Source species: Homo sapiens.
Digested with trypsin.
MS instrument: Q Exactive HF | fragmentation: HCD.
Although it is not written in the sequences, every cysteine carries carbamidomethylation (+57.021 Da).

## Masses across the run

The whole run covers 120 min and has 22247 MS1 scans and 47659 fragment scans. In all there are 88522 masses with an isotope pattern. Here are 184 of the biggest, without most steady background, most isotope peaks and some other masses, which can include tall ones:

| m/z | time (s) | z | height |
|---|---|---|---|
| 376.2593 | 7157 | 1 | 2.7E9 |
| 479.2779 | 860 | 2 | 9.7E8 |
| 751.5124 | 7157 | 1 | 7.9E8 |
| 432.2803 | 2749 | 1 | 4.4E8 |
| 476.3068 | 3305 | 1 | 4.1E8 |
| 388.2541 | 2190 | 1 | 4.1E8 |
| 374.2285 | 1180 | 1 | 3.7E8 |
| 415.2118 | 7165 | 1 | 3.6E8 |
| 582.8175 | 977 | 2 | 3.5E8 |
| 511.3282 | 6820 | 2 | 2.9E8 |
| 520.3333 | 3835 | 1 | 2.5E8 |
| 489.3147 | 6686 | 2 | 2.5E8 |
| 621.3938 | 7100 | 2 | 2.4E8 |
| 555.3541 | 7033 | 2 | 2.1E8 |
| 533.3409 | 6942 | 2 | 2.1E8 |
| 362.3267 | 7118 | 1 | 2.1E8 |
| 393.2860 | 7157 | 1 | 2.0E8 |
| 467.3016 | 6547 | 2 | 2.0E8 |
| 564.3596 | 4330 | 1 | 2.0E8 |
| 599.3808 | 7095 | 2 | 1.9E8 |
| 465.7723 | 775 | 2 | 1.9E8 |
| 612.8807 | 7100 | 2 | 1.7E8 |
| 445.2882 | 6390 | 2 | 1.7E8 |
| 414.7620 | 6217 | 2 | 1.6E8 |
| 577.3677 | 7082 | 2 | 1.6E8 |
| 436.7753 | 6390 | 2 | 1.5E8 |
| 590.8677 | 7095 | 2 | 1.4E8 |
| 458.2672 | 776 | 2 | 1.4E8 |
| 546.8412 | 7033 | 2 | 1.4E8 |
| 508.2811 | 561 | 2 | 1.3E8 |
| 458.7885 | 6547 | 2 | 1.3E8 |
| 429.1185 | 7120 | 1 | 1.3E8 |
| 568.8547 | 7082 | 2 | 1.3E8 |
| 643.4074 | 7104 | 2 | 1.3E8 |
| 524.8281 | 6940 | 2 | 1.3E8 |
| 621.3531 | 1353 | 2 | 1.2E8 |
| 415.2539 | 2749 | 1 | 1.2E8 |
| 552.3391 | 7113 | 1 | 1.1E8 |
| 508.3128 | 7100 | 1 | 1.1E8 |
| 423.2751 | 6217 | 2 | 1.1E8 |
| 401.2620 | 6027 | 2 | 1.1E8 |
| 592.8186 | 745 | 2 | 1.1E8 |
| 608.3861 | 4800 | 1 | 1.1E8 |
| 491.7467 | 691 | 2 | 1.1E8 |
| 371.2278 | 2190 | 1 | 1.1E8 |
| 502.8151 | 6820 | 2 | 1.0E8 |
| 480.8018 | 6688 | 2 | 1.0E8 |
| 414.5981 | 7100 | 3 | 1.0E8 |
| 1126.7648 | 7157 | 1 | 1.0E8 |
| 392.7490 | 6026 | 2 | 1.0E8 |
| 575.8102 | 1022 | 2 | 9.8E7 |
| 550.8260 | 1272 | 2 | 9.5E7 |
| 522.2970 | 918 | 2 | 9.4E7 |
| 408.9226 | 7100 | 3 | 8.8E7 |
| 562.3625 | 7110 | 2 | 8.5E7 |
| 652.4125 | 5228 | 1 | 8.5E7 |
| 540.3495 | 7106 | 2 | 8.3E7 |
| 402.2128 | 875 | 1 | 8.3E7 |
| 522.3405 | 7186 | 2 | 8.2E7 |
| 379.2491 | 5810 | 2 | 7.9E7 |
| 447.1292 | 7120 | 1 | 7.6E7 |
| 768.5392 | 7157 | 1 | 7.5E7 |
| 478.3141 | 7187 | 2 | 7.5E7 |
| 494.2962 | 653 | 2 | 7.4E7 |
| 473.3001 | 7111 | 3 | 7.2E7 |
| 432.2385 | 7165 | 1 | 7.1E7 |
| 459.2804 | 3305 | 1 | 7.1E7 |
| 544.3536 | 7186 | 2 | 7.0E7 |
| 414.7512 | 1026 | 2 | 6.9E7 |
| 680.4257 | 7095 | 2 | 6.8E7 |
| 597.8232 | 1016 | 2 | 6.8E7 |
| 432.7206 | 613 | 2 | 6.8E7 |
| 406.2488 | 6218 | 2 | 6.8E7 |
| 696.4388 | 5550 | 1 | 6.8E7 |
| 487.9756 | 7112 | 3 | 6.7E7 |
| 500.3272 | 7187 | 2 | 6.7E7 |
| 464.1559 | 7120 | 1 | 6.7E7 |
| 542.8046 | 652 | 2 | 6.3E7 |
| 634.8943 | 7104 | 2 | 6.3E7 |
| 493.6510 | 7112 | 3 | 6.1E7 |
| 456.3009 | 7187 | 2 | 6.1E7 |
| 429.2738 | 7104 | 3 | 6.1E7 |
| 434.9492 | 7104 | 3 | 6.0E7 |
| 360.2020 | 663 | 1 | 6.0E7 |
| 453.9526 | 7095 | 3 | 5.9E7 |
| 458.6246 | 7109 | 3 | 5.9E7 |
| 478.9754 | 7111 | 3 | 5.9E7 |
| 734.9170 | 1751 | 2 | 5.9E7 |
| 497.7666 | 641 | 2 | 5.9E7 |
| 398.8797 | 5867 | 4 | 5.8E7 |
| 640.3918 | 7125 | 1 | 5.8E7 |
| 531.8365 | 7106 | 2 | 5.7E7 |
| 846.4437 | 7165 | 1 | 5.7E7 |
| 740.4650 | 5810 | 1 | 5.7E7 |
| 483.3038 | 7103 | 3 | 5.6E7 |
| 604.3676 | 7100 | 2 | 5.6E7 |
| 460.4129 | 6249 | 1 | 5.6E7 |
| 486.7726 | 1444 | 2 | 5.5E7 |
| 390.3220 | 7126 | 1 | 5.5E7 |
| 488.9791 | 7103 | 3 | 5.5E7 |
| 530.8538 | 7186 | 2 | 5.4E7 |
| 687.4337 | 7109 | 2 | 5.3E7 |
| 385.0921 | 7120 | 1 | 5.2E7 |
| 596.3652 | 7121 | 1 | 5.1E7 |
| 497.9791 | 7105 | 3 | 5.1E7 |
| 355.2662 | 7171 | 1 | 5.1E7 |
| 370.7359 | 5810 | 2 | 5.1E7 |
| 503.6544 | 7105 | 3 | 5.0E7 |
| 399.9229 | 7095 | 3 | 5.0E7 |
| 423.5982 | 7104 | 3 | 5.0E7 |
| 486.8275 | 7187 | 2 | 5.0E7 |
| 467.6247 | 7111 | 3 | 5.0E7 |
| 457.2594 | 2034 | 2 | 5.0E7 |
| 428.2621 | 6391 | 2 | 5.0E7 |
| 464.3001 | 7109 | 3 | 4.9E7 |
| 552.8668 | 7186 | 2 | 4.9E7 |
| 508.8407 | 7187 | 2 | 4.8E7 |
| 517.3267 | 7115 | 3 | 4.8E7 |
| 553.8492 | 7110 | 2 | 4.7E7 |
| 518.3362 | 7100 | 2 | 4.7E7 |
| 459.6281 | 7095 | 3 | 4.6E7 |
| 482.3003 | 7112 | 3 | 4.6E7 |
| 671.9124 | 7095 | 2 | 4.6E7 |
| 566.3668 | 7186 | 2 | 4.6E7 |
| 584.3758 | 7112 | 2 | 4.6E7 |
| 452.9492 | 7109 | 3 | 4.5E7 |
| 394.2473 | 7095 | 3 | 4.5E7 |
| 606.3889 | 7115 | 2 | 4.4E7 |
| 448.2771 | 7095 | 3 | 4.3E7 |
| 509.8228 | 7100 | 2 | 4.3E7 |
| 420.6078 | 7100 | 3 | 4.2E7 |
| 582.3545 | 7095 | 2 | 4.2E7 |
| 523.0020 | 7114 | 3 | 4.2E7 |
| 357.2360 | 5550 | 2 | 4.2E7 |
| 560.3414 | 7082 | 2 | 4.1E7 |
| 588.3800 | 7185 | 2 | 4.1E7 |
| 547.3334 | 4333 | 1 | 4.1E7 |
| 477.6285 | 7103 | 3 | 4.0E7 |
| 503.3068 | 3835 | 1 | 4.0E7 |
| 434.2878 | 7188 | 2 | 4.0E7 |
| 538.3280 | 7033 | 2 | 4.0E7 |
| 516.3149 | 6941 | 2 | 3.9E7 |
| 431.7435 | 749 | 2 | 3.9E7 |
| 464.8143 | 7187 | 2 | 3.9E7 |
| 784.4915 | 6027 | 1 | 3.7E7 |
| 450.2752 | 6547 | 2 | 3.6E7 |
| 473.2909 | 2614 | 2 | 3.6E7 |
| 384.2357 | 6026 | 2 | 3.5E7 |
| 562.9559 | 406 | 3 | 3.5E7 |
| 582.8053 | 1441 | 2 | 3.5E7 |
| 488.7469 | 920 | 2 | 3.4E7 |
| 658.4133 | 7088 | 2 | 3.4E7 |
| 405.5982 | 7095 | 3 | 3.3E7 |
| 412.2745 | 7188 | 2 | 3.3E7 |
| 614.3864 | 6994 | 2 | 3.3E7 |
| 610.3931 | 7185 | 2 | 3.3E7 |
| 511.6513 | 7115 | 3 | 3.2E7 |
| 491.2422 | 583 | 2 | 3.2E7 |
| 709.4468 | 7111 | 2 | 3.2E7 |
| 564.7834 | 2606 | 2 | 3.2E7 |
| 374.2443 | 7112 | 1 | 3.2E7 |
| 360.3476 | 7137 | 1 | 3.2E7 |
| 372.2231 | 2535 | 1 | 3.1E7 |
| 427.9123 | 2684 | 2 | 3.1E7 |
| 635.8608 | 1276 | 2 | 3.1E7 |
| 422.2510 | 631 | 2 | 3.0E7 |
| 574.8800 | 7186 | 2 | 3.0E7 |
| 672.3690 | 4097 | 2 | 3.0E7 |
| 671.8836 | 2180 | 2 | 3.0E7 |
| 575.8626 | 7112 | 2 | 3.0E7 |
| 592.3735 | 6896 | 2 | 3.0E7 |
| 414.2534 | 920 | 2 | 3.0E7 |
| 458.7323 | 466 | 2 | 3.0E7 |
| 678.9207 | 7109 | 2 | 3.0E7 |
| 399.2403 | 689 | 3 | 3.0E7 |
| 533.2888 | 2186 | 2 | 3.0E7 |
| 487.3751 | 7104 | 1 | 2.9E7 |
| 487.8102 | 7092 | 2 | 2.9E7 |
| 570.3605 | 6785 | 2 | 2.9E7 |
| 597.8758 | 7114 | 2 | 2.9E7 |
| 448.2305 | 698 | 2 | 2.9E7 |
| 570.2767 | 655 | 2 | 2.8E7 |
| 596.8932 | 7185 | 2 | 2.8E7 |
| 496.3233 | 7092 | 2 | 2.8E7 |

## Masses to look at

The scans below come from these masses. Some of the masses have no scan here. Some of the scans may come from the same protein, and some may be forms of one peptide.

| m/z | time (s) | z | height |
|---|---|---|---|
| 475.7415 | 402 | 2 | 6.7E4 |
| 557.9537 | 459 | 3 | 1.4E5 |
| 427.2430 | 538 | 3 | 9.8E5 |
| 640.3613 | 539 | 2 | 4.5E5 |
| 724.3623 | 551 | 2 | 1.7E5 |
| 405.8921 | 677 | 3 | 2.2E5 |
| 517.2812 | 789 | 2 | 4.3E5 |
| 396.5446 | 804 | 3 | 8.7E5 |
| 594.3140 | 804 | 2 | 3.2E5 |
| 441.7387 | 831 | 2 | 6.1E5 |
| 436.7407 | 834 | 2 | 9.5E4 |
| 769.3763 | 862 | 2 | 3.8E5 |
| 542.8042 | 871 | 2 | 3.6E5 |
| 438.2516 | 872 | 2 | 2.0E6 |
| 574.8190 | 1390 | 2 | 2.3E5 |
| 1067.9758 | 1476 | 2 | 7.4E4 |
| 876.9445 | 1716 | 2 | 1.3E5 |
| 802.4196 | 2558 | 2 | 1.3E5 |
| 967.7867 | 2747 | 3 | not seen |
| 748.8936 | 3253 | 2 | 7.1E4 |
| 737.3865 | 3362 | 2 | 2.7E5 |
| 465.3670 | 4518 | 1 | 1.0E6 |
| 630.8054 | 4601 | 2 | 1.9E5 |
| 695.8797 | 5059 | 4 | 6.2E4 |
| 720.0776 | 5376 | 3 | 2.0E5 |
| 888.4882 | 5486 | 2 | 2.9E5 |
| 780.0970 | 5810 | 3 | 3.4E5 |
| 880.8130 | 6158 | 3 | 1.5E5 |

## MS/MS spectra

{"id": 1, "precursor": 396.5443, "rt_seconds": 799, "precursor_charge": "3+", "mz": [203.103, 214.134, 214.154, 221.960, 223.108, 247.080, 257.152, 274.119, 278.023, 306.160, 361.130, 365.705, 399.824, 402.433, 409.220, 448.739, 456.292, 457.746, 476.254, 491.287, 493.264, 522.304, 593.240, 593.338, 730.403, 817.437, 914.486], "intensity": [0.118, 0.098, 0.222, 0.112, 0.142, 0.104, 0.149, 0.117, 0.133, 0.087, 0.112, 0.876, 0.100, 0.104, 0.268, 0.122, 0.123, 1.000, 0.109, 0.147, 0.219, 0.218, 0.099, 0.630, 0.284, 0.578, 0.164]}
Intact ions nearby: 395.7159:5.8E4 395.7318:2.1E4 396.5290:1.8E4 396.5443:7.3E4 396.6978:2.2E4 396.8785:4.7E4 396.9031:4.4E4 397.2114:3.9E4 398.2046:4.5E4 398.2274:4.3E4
Putative peptide: TTAPSHAK[Lactyl]FR [more likely than not, 80%]
Source protein: Serine/threonine-protein phosphatase 1 regulatory subunit 10 (PPP1R10, Q96QC0), if the peptide is right
Assignments: y7(2+) at 457.746; y5(2+) at 365.705; y4 at 593.338; y6 at 817.437; y5 at 730.403; y6(2+) at 409.220; y8(2+) at 493.264; y3 at 522.304; y7 at 914.486; y7-H2O(2+) at 448.739; b2 at 203.103

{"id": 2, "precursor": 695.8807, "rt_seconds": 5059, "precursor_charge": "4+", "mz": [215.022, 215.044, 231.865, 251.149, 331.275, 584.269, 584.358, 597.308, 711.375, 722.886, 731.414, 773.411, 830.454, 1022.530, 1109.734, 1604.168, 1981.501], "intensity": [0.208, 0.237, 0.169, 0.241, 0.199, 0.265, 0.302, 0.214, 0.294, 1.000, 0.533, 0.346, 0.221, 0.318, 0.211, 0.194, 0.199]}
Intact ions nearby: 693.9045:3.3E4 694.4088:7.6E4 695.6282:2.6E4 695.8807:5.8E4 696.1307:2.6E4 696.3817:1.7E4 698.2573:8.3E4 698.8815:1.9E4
Putative peptide: HLSASTPK[Lactyl]AGVLTPPDLGPHPPPPAPR selected as M+1 [about even, 40%]
Source protein: Protein capicua homolog (CIC, Q96RK0), if the peptide is right
Assignments: y14(2+) at 722.886; y7 at 731.414; y15(2+) at 773.411; b10 at 1022.530; b2 at 251.149; b6 at 597.308

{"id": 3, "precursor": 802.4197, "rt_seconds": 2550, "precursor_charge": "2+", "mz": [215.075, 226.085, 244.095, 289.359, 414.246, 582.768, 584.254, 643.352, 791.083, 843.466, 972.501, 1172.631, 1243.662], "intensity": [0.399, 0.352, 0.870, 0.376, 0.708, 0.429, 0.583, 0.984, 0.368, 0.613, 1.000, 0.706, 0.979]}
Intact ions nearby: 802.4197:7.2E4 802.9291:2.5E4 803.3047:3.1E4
Putative peptide: SSSVASLEK[Lactyl]GTAPAAR [about even, 40%]
Source protein: Protein capicua homolog (CIC, Q96RK0), if the peptide is right
Assignments: y9 at 972.501; y7 at 643.352; y12 at 1243.662; b3-H2O at 244.095; y4 at 414.246; y11 at 1172.631; y8 at 843.466

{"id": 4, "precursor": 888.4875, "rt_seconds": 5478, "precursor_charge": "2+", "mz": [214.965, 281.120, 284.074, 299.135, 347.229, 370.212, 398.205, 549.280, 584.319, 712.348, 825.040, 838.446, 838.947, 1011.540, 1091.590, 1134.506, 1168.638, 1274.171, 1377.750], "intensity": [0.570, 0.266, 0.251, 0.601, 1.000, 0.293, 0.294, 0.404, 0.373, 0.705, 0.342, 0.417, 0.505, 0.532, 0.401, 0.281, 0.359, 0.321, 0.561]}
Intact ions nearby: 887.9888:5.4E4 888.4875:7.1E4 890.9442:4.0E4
Putative peptide: VPGGSPLGVSLVYSDK[Lactyl]K selected as M+1 [less likely, 25%]; or VPGGSPLGVSLVYSDKK[Lactyl] selected as M+1 [less likely, 10%]
The fragments leave the site open.
Source protein: Protein capicua homolog (CIC, Q96RK0), if the peptide is right
Assignments (first sequence): y2 at 347.229; y5 at 712.348; int PGGS at 299.135; y12 at 1377.750; y8 at 1011.540; y16(2+) iso1 at 838.947; y16(2+) at 838.446; y4 at 549.280; y10(2+) at 584.319; b5 at 398.205

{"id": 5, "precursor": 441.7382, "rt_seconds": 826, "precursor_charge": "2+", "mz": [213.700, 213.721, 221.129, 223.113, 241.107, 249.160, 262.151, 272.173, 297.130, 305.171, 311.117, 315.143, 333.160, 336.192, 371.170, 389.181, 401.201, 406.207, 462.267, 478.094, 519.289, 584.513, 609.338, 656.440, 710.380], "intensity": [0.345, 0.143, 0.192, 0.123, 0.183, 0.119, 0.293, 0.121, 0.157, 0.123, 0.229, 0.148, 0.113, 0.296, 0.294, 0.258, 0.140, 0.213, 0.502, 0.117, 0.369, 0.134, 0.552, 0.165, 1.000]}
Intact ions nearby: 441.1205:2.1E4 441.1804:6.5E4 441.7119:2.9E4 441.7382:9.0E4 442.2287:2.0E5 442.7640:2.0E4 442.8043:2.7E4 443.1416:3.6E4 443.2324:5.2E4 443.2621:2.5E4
Putative peptide: TATFK[Lactyl]SR [more likely than not, 75%]
Source protein: Protein capicua homolog (CIC, Q96RK0), if the peptide is right
Assignments: y5 at 710.380; y4 at 609.338; y3 at 462.267; y2 at 262.151; y4(2+) at 305.171

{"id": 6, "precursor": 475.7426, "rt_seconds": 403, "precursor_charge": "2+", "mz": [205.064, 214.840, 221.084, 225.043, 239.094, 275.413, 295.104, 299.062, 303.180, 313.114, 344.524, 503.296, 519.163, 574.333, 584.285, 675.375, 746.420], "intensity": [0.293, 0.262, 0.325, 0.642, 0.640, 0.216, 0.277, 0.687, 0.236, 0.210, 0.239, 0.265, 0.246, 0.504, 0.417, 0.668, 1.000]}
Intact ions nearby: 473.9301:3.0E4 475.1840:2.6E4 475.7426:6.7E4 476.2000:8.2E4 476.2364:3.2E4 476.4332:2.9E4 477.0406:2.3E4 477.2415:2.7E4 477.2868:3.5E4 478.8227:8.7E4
Putative peptide: GM[Oxidation]ATAK[Lactyl]QR [highly likely, 90%]
Source protein: Lysine-specific demethylase PHF2 (PHF2, O75151) (or a close relative)
Assignments: y6 at 746.420; y5 at 675.375; y4 at 574.333; b2 at 205.064; y3 at 503.296; y2 at 303.180

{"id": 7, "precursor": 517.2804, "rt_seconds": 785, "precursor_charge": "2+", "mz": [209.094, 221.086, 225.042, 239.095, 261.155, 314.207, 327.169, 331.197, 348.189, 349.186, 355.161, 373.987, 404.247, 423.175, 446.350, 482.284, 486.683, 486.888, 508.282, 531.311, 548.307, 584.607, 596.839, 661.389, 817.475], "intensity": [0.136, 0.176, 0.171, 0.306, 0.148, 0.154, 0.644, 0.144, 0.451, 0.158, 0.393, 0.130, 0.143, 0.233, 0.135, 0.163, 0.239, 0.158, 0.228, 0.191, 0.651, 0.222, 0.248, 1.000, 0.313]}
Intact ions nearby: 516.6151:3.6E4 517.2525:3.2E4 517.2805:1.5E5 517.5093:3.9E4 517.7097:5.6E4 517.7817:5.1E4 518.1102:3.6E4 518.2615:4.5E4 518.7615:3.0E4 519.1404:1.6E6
Putative peptide: ESGVLK[Lactyl]SNK [highly likely, 90%]
Source protein: Non-structural maintenance of chromosomes element 1 homolog (NSMCE1, Q8WV22)
Assignments: y5 at 661.389; y4 at 548.307; y3 at 348.189; b4-H2O at 355.161; y7 at 817.475; int LK[Lactyl] at 314.207; y2 at 261.155; y5(2+) at 331.197

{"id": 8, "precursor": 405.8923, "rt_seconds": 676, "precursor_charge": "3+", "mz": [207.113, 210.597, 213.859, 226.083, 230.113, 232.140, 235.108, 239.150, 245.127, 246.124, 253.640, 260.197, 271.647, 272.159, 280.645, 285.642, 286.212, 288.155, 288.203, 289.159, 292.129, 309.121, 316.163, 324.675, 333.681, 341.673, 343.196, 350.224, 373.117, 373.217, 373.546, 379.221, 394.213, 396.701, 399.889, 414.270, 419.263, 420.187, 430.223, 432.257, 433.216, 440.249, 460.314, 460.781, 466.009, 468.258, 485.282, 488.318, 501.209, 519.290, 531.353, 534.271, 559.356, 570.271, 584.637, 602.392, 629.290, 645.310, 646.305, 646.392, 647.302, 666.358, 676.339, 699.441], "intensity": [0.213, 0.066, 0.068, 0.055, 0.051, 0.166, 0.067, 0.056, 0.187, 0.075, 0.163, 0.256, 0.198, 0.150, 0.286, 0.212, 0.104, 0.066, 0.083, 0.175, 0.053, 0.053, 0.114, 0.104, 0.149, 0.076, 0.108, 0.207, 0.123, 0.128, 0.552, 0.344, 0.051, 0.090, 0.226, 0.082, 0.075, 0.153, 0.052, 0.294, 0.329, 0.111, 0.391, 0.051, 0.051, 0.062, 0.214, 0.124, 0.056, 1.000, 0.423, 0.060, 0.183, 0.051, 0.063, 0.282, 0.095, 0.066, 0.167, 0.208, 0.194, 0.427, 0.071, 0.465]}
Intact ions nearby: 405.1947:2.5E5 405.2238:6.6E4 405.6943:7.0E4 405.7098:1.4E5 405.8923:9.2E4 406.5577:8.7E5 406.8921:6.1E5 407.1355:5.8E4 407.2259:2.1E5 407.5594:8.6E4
Putative peptide: RFEHSAK[Lactyl]LR [about even, 40%]
Source protein: Ubiquitin carboxyl-terminal hydrolase 22 (USP22, Q9UPT9), if the peptide is right
Assignments: b3 at 433.216; prec-H2O(3+) at 399.889; b4(2+) at 285.642; y5 at 646.392; y4 at 559.356; y3 at 488.318; y2 at 288.203; b4 at 570.271

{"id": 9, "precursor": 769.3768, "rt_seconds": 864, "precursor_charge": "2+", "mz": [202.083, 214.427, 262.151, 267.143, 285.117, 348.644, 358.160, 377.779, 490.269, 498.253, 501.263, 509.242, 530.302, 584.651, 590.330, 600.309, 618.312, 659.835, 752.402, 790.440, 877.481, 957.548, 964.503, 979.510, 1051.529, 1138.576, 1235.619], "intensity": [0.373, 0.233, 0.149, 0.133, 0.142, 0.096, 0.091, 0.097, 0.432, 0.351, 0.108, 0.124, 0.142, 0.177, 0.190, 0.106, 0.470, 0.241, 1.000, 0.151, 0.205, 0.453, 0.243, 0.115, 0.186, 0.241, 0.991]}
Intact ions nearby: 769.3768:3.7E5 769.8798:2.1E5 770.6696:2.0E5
Putative peptide: NSTPSSSSSLQK[Lactyl]SR [highly likely, 90%]
Source protein: Sentrin-specific protease 1 (SENP1, Q9P0U3)
Assignments: y11 at 1235.619; y11(2+) at 618.312; b2 at 202.083; y8 at 964.503; y12-H2O(2+) at 659.835; y10 at 1138.576; y7 at 877.481; y4 at 590.330; y9 at 1051.529; y6 at 790.440; y2 at 262.151; b3-H2O at 285.117

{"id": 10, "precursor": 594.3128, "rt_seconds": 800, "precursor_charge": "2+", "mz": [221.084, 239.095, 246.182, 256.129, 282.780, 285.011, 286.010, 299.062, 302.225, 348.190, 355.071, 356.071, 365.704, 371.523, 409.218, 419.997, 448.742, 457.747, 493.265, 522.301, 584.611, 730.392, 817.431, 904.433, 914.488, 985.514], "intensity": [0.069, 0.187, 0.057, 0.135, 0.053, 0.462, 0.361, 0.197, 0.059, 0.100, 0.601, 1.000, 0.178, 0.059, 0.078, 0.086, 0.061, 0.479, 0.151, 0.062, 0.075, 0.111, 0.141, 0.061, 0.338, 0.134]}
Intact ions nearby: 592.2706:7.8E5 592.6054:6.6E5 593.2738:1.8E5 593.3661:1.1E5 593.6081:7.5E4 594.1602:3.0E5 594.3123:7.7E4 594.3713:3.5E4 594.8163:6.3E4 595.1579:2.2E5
Putative peptide: TTAPSHAK[Lactyl]FR [more likely than not, 80%]
Source protein: Serine/threonine-protein phosphatase 1 regulatory subunit 10 (PPP1R10, Q96QC0), if the peptide is right
Assignments: y7(2+) at 457.747; y7 at 914.488; y5(2+) at 365.704; y8(2+) at 493.265; y6 at 817.431; b3-H2O at 256.129; y8 at 985.514; y5 at 730.392; y6(2+) at 409.218; y3 at 522.301; y7-H2O(2+) at 448.742

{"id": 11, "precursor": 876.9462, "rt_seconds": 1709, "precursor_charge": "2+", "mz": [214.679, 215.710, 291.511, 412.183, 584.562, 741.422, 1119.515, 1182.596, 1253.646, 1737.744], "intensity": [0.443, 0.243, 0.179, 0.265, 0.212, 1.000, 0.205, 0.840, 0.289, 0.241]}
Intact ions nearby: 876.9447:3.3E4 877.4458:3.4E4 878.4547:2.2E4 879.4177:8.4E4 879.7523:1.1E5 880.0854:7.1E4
Putative peptide: QSNVAAPGDATPPAEK[Lactyl]K [less likely, 35%]
Source protein: Serine/threonine-protein phosphatase 1 regulatory subunit 10 (PPP1R10, Q96QC0), if the peptide is right
Assignments: y6 at 741.422; y11 at 1182.596; y12 at 1253.646; b4-NH3 at 412.183

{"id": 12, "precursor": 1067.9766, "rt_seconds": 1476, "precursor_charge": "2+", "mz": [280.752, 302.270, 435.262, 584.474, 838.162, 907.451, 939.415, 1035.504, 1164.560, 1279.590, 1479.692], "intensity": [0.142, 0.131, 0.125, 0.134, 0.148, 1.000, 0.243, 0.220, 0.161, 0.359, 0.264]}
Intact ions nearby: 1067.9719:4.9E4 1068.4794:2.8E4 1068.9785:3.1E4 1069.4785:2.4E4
Putative peptide: AGEPDGESLDEQPSSSSSK[Lactyl]R [less likely, 35%]
Source protein: Cdc42 effector protein 4 (CDC42EP4, Q9H3Q1), if the peptide is right
Assignments: y8 at 907.451; y11 at 1279.590; y13 at 1479.692; y17(2+) at 939.415; y9 at 1035.504; y10 at 1164.560

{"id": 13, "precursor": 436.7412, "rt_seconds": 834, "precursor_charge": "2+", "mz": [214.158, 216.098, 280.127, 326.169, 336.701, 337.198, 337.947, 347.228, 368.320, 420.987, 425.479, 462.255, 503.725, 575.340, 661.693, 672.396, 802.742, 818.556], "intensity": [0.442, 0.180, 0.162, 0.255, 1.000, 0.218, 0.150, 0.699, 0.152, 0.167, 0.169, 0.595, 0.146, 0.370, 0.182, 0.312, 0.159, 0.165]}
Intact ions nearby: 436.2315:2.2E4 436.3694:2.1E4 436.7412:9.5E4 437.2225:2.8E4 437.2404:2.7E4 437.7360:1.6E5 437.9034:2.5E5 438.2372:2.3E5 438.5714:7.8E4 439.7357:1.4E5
Putative peptide: EAPIDK[Lactyl]K [more likely than not, 65%]; or EAPIDKK[Lactyl] [less likely, 25%]
The fragments leave the site open.
Source protein: Myosin regulatory light chain 12A (MYL12A, P19105) (or a close relative)
Assignments (first sequence): y5(2+) at 336.701; y2 at 347.228; y3 at 462.255; y4 at 575.340; y5 at 672.396; int PID at 326.169; b3-H2O at 280.127

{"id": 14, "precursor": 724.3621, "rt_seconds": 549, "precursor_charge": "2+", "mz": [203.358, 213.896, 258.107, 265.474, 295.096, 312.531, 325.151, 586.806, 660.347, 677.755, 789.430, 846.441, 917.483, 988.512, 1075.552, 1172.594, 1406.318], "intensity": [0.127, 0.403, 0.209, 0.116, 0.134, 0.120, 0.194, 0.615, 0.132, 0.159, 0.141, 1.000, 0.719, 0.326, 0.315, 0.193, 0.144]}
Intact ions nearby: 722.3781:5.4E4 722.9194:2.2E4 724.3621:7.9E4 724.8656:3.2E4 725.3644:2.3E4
Putative peptide: STSPSAAGGQQK[Lactyl]TR [less likely, 35%]
Source protein: Zinc finger protein 800 (ZNF800, Q2TB10), if the peptide is right
Assignments: y7 at 846.441; y8 at 917.483; y11(2+) at 586.806; y9 at 988.512; y10 at 1075.552; b3-H2O at 258.107; y11 at 1172.594; y6 at 789.430

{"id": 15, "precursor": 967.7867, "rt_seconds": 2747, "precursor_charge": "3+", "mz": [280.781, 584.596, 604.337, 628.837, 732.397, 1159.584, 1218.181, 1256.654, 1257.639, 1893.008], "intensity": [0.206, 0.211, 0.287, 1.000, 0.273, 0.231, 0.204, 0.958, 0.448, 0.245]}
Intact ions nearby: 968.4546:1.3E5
Putative peptide: LEDGQTADGQTEEAAEPGEQLQTQK[Lactyl]R [about even, 40%]
Source protein: tRNA-dihydrouridine(47) synthase [NAD(P)(+)]-like (DUS3L, Q96G46), if the peptide is right
Assignments: y10(2+) at 628.837; y10 at 1256.654; y4 at 604.337; y5 at 732.397

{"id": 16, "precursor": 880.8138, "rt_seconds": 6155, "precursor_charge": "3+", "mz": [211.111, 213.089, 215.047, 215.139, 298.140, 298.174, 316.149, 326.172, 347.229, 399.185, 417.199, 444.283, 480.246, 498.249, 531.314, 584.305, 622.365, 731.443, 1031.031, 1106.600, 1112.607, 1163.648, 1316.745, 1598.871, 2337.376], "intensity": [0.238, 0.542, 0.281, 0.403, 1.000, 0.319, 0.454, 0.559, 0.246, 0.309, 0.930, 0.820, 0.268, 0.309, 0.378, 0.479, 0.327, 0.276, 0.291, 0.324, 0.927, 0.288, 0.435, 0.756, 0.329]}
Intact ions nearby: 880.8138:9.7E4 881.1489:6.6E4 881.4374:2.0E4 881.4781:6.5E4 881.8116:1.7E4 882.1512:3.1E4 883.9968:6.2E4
Putative peptide: DSITPDIATKPGQPLFLDSISPK[Lactyl]K [about even, 40%]
Source protein: Zinc finger protein 800 (ZNF800, Q2TB10), if the peptide is right
Assignments: b3-H2O at 298.140; b4 at 417.199; y20(2+) at 1112.607; y3 at 444.283; y14 at 1598.871; int PDI at 326.172; int PD at 213.089; b3 at 316.149; y11 at 1316.745; int IT at 215.139; y4 at 531.314; y9 at 1106.600; int PK[Lactyl] at 298.174; b4-H2O at 399.185; y2 at 347.229

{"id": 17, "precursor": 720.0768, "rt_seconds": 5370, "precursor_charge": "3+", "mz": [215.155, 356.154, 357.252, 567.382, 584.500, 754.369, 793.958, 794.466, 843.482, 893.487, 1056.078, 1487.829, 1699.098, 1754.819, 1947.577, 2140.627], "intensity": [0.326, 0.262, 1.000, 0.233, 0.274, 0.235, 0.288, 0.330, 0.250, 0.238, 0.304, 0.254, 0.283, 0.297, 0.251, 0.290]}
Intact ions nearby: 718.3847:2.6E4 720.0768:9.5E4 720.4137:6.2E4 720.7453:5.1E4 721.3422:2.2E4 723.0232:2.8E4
Putative peptide: NASTVVVSDK[Lactyl]YNLKPIPLK [less likely, 25%]; or NASTVVVSDKYNLK[Lactyl]PIPLK [less likely, 15%]
The fragments leave the site open.
Source protein: Serine/threonine-protein phosphatase 1 regulatory subunit 10 (PPP1R10, Q96QC0), if the peptide is right
Assignments (first sequence): y3 at 357.252; y13(2+) iso1 at 794.466; y13(2+) at 793.958; b4-H2O at 356.154; y12 at 1487.829; y14(2+) at 843.482; y5 at 567.382

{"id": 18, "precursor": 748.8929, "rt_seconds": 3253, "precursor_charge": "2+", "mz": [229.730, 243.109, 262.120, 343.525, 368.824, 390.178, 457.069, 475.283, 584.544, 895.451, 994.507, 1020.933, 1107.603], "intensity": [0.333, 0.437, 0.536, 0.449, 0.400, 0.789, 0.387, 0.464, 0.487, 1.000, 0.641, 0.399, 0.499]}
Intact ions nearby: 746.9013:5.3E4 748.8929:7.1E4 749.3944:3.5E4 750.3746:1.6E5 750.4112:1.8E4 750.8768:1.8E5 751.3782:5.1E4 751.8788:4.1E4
Putative peptide: FNQLVEQYK[Lactyl]QK [highly likely, 85%]
Source protein: RNA-binding protein 28 (RBM28, Q9NW13)
Assignments: y6 at 895.451; b3 at 390.178; y7 at 994.507; b2 at 262.120; y8 at 1107.603; y3 at 475.283; int NQ at 243.109

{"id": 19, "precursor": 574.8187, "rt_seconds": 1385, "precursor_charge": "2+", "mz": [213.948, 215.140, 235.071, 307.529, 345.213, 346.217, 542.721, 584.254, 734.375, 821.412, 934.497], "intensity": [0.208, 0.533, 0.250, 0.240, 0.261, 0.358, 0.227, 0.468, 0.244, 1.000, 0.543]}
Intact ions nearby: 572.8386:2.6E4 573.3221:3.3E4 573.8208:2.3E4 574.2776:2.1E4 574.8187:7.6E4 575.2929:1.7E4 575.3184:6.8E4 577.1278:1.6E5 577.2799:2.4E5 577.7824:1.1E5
Putative peptide: ITLSGTNSK[Lactyl]R [about even, 40%]
Source protein: Zinc finger protein 800 (ZNF800, Q2TB10), if the peptide is right
Assignments: y7 at 821.412; y8 at 934.497; b2 at 215.140; y6 at 734.375

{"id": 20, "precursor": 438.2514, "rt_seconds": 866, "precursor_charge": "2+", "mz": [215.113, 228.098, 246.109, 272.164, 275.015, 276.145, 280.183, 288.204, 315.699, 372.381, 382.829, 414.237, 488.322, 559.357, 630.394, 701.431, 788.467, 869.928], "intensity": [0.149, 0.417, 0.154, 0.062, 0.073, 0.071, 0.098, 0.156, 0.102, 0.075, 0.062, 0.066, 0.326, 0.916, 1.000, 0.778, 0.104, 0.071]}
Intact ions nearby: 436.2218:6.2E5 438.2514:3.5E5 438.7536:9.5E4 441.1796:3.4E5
Putative peptide: SSAAAK[Lactyl]LR [highly likely, 90%]
Source protein: Centromere protein V (CENPV, Q7Z7K6)
Assignments: y5 at 630.394; y4 at 559.357; y6 at 701.431; b3-H2O at 228.098; y3 at 488.322; y2 at 288.204; b3 at 246.109; y7 at 788.467; y5(2+) at 315.699; y4(2+) at 280.183; int AAAK[Lactyl] at 414.237; int AK[Lactyl] at 272.164

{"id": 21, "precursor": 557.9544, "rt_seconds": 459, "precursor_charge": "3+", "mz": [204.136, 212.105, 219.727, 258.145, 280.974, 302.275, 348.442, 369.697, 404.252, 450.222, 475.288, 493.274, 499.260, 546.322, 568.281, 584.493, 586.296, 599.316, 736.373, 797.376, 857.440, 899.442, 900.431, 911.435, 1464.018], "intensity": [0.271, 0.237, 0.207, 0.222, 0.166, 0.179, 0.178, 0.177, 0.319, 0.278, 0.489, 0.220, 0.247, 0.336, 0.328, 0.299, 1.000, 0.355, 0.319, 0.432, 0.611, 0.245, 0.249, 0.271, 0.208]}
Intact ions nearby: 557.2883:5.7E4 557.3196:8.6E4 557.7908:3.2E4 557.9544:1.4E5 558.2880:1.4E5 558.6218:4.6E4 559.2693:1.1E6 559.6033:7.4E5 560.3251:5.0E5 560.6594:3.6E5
Putative peptide: RPSASSPNNNTAAK[Lactyl]GK [highly likely, 90%]
Source protein: Lysine-specific demethylase PHF2 (PHF2, O75151)
Assignments: b6 at 586.296; y8-H2O at 857.440; y4 at 475.288; b8 at 797.376; y5 at 546.322; b6-H2O at 568.281; y3 at 404.252; y2 at 204.136; b9 at 911.435; b5 at 499.260; int PN at 212.105; int K[Lactyl]G at 258.145

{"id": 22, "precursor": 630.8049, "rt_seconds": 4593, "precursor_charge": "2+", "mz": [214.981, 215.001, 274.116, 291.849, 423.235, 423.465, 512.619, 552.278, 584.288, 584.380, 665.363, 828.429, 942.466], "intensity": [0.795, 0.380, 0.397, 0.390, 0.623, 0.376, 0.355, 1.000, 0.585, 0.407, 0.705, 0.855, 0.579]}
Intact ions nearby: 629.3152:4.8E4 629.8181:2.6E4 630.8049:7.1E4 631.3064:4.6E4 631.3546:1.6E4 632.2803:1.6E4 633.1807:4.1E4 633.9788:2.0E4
Putative peptide: GNFNYIEFTR [almost certain, 99%]
Source protein: Myosin regulatory light chain 12A (MYL12A, P19105) (or a close relative)
Assignments: y4 at 552.278; y6 at 828.429; y5 at 665.363; y3 at 423.235; y7 at 942.466

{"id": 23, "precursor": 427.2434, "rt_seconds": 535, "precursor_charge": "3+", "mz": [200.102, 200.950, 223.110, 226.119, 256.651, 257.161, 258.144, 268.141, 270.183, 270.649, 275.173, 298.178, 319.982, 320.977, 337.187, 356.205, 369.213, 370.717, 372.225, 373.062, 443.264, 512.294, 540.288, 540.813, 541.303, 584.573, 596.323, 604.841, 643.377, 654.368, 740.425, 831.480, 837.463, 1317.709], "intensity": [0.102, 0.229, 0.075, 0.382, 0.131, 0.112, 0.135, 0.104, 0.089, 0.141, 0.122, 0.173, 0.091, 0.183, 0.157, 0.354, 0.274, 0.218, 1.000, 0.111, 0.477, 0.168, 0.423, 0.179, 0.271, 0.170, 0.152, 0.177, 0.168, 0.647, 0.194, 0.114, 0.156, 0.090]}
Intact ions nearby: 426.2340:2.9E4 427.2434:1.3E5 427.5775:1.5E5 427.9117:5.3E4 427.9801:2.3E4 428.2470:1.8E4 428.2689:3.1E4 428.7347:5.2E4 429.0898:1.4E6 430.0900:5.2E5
Putative peptide: AQRPSPK[Lactyl]APQK [highly likely, 90%]
Source protein: Protein capicua homolog (CIC, Q96RK0)
Assignments: y3 at 372.225; y4 at 443.264; b5 at 540.288; int PQ at 226.119; b3 at 356.205; int PK[Lactyl]A at 369.213; y6(2+) at 370.717; y6 at 740.425; y9(2+) at 540.813; y10(2+) at 604.841; int PK[Lactyl] at 298.178; a5 at 512.294; y5 at 643.377; b7 at 837.463; y10-NH3(2+) at 596.323; b5(2+) at 270.649; y2-NH3 at 258.144; y2 at 275.173; y2-H2O at 257.161; b2 at 200.102; int PK[Lactyl]-CO at 270.183

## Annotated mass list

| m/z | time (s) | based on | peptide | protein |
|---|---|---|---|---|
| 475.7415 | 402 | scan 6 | GM[Oxidation]ATAK[Lactyl]QR | PHF2 (or a close relative) |
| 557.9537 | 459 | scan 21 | RPSASSPNNNTAAK[Lactyl]GK | PHF2 |
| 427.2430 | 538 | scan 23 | AQRPSPK[Lactyl]APQK | CIC |
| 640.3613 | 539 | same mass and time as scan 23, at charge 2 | AQRPSPK[Lactyl]APQK | CIC |
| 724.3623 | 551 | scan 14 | STSPSAAGGQQK[Lactyl]TR (only a guess) | ZNF800, if the peptide is right |
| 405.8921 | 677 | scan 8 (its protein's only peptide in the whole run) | RFEHSAK[Lactyl]LR (only a guess) | USP22, if the peptide is right (rests on one peptide) |
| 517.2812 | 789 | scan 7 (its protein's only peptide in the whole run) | ESGVLK[Lactyl]SNK | NSMCE1 (rests on one peptide) |
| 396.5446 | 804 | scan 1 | TTAPSHAK[Lactyl]FR (uncertain) | PPP1R10, if the peptide is right |
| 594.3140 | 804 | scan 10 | TTAPSHAK[Lactyl]FR (uncertain) | PPP1R10, if the peptide is right |
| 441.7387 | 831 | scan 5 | TATFK[Lactyl]SR (uncertain) | CIC, if the peptide is right |
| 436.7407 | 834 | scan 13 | EAPIDK[Lactyl]K (site uncertain) | MYL12A (or a close relative) |
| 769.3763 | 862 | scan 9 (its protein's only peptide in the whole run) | NSTPSSSSSLQK[Lactyl]SR | SENP1 (rests on one peptide) |
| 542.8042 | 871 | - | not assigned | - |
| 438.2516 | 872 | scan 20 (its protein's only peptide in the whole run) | SSAAAK[Lactyl]LR | CENPV (rests on one peptide) |
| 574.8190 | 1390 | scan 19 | ITLSGTNSK[Lactyl]R (only a guess) | ZNF800, if the peptide is right |
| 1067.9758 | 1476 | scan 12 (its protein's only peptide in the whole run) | AGEPDGESLDEQPSSSSSK[Lactyl]R (only a guess) | CDC42EP4, if the peptide is right (rests on one peptide) |
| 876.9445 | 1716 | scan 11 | QSNVAAPGDATPPAEK[Lactyl]K (only a guess) | PPP1R10, if the peptide is right |
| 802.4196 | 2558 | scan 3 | SSSVASLEK[Lactyl]GTAPAAR (only a guess) | CIC, if the peptide is right |
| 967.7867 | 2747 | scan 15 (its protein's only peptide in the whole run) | LEDGQTADGQTEEAAEPGEQLQTQK[Lactyl]R (only a guess) | DUS3L, if the peptide is right (rests on one peptide) |
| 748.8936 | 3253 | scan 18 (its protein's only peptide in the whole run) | FNQLVEQYK[Lactyl]QK | RBM28 (rests on one peptide) |
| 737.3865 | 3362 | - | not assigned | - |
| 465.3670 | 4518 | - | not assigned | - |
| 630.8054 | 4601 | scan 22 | GNFNYIEFTR | MYL12A (or a close relative) |
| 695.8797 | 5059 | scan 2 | HLSASTPK[Lactyl]AGVLTPPDLGPHPPPPAPR selected as M+1 (only a guess) | CIC, if the peptide is right |
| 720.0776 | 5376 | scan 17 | NASTVVVSDK[Lactyl]YNLKPIPLK (only a guess) | PPP1R10, if the peptide is right |
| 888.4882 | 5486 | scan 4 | VPGGSPLGVSLVYSDK[Lactyl]K selected as M+1 (only a guess) | CIC, if the peptide is right |
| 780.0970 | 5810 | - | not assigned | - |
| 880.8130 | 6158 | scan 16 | DSITPDIATKPGQPLFLDSISPK[Lactyl]K (only a guess) | ZNF800, if the peptide is right |

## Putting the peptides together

- Scans 6 and 21: 2 peptides of Lysine-specific demethylase PHF2 (PHF2, O75151). These scans cover residues 1054-1069 and 1074-1081 of its 1096 residues. 1 of the peptides could also come from a close relative.
- Scans 13 and 22: 2 peptides of Myosin regulatory light chain 12A (MYL12A, P19105). These scans cover residues 144-160 of its 171 residues. Each could also come from a close relative.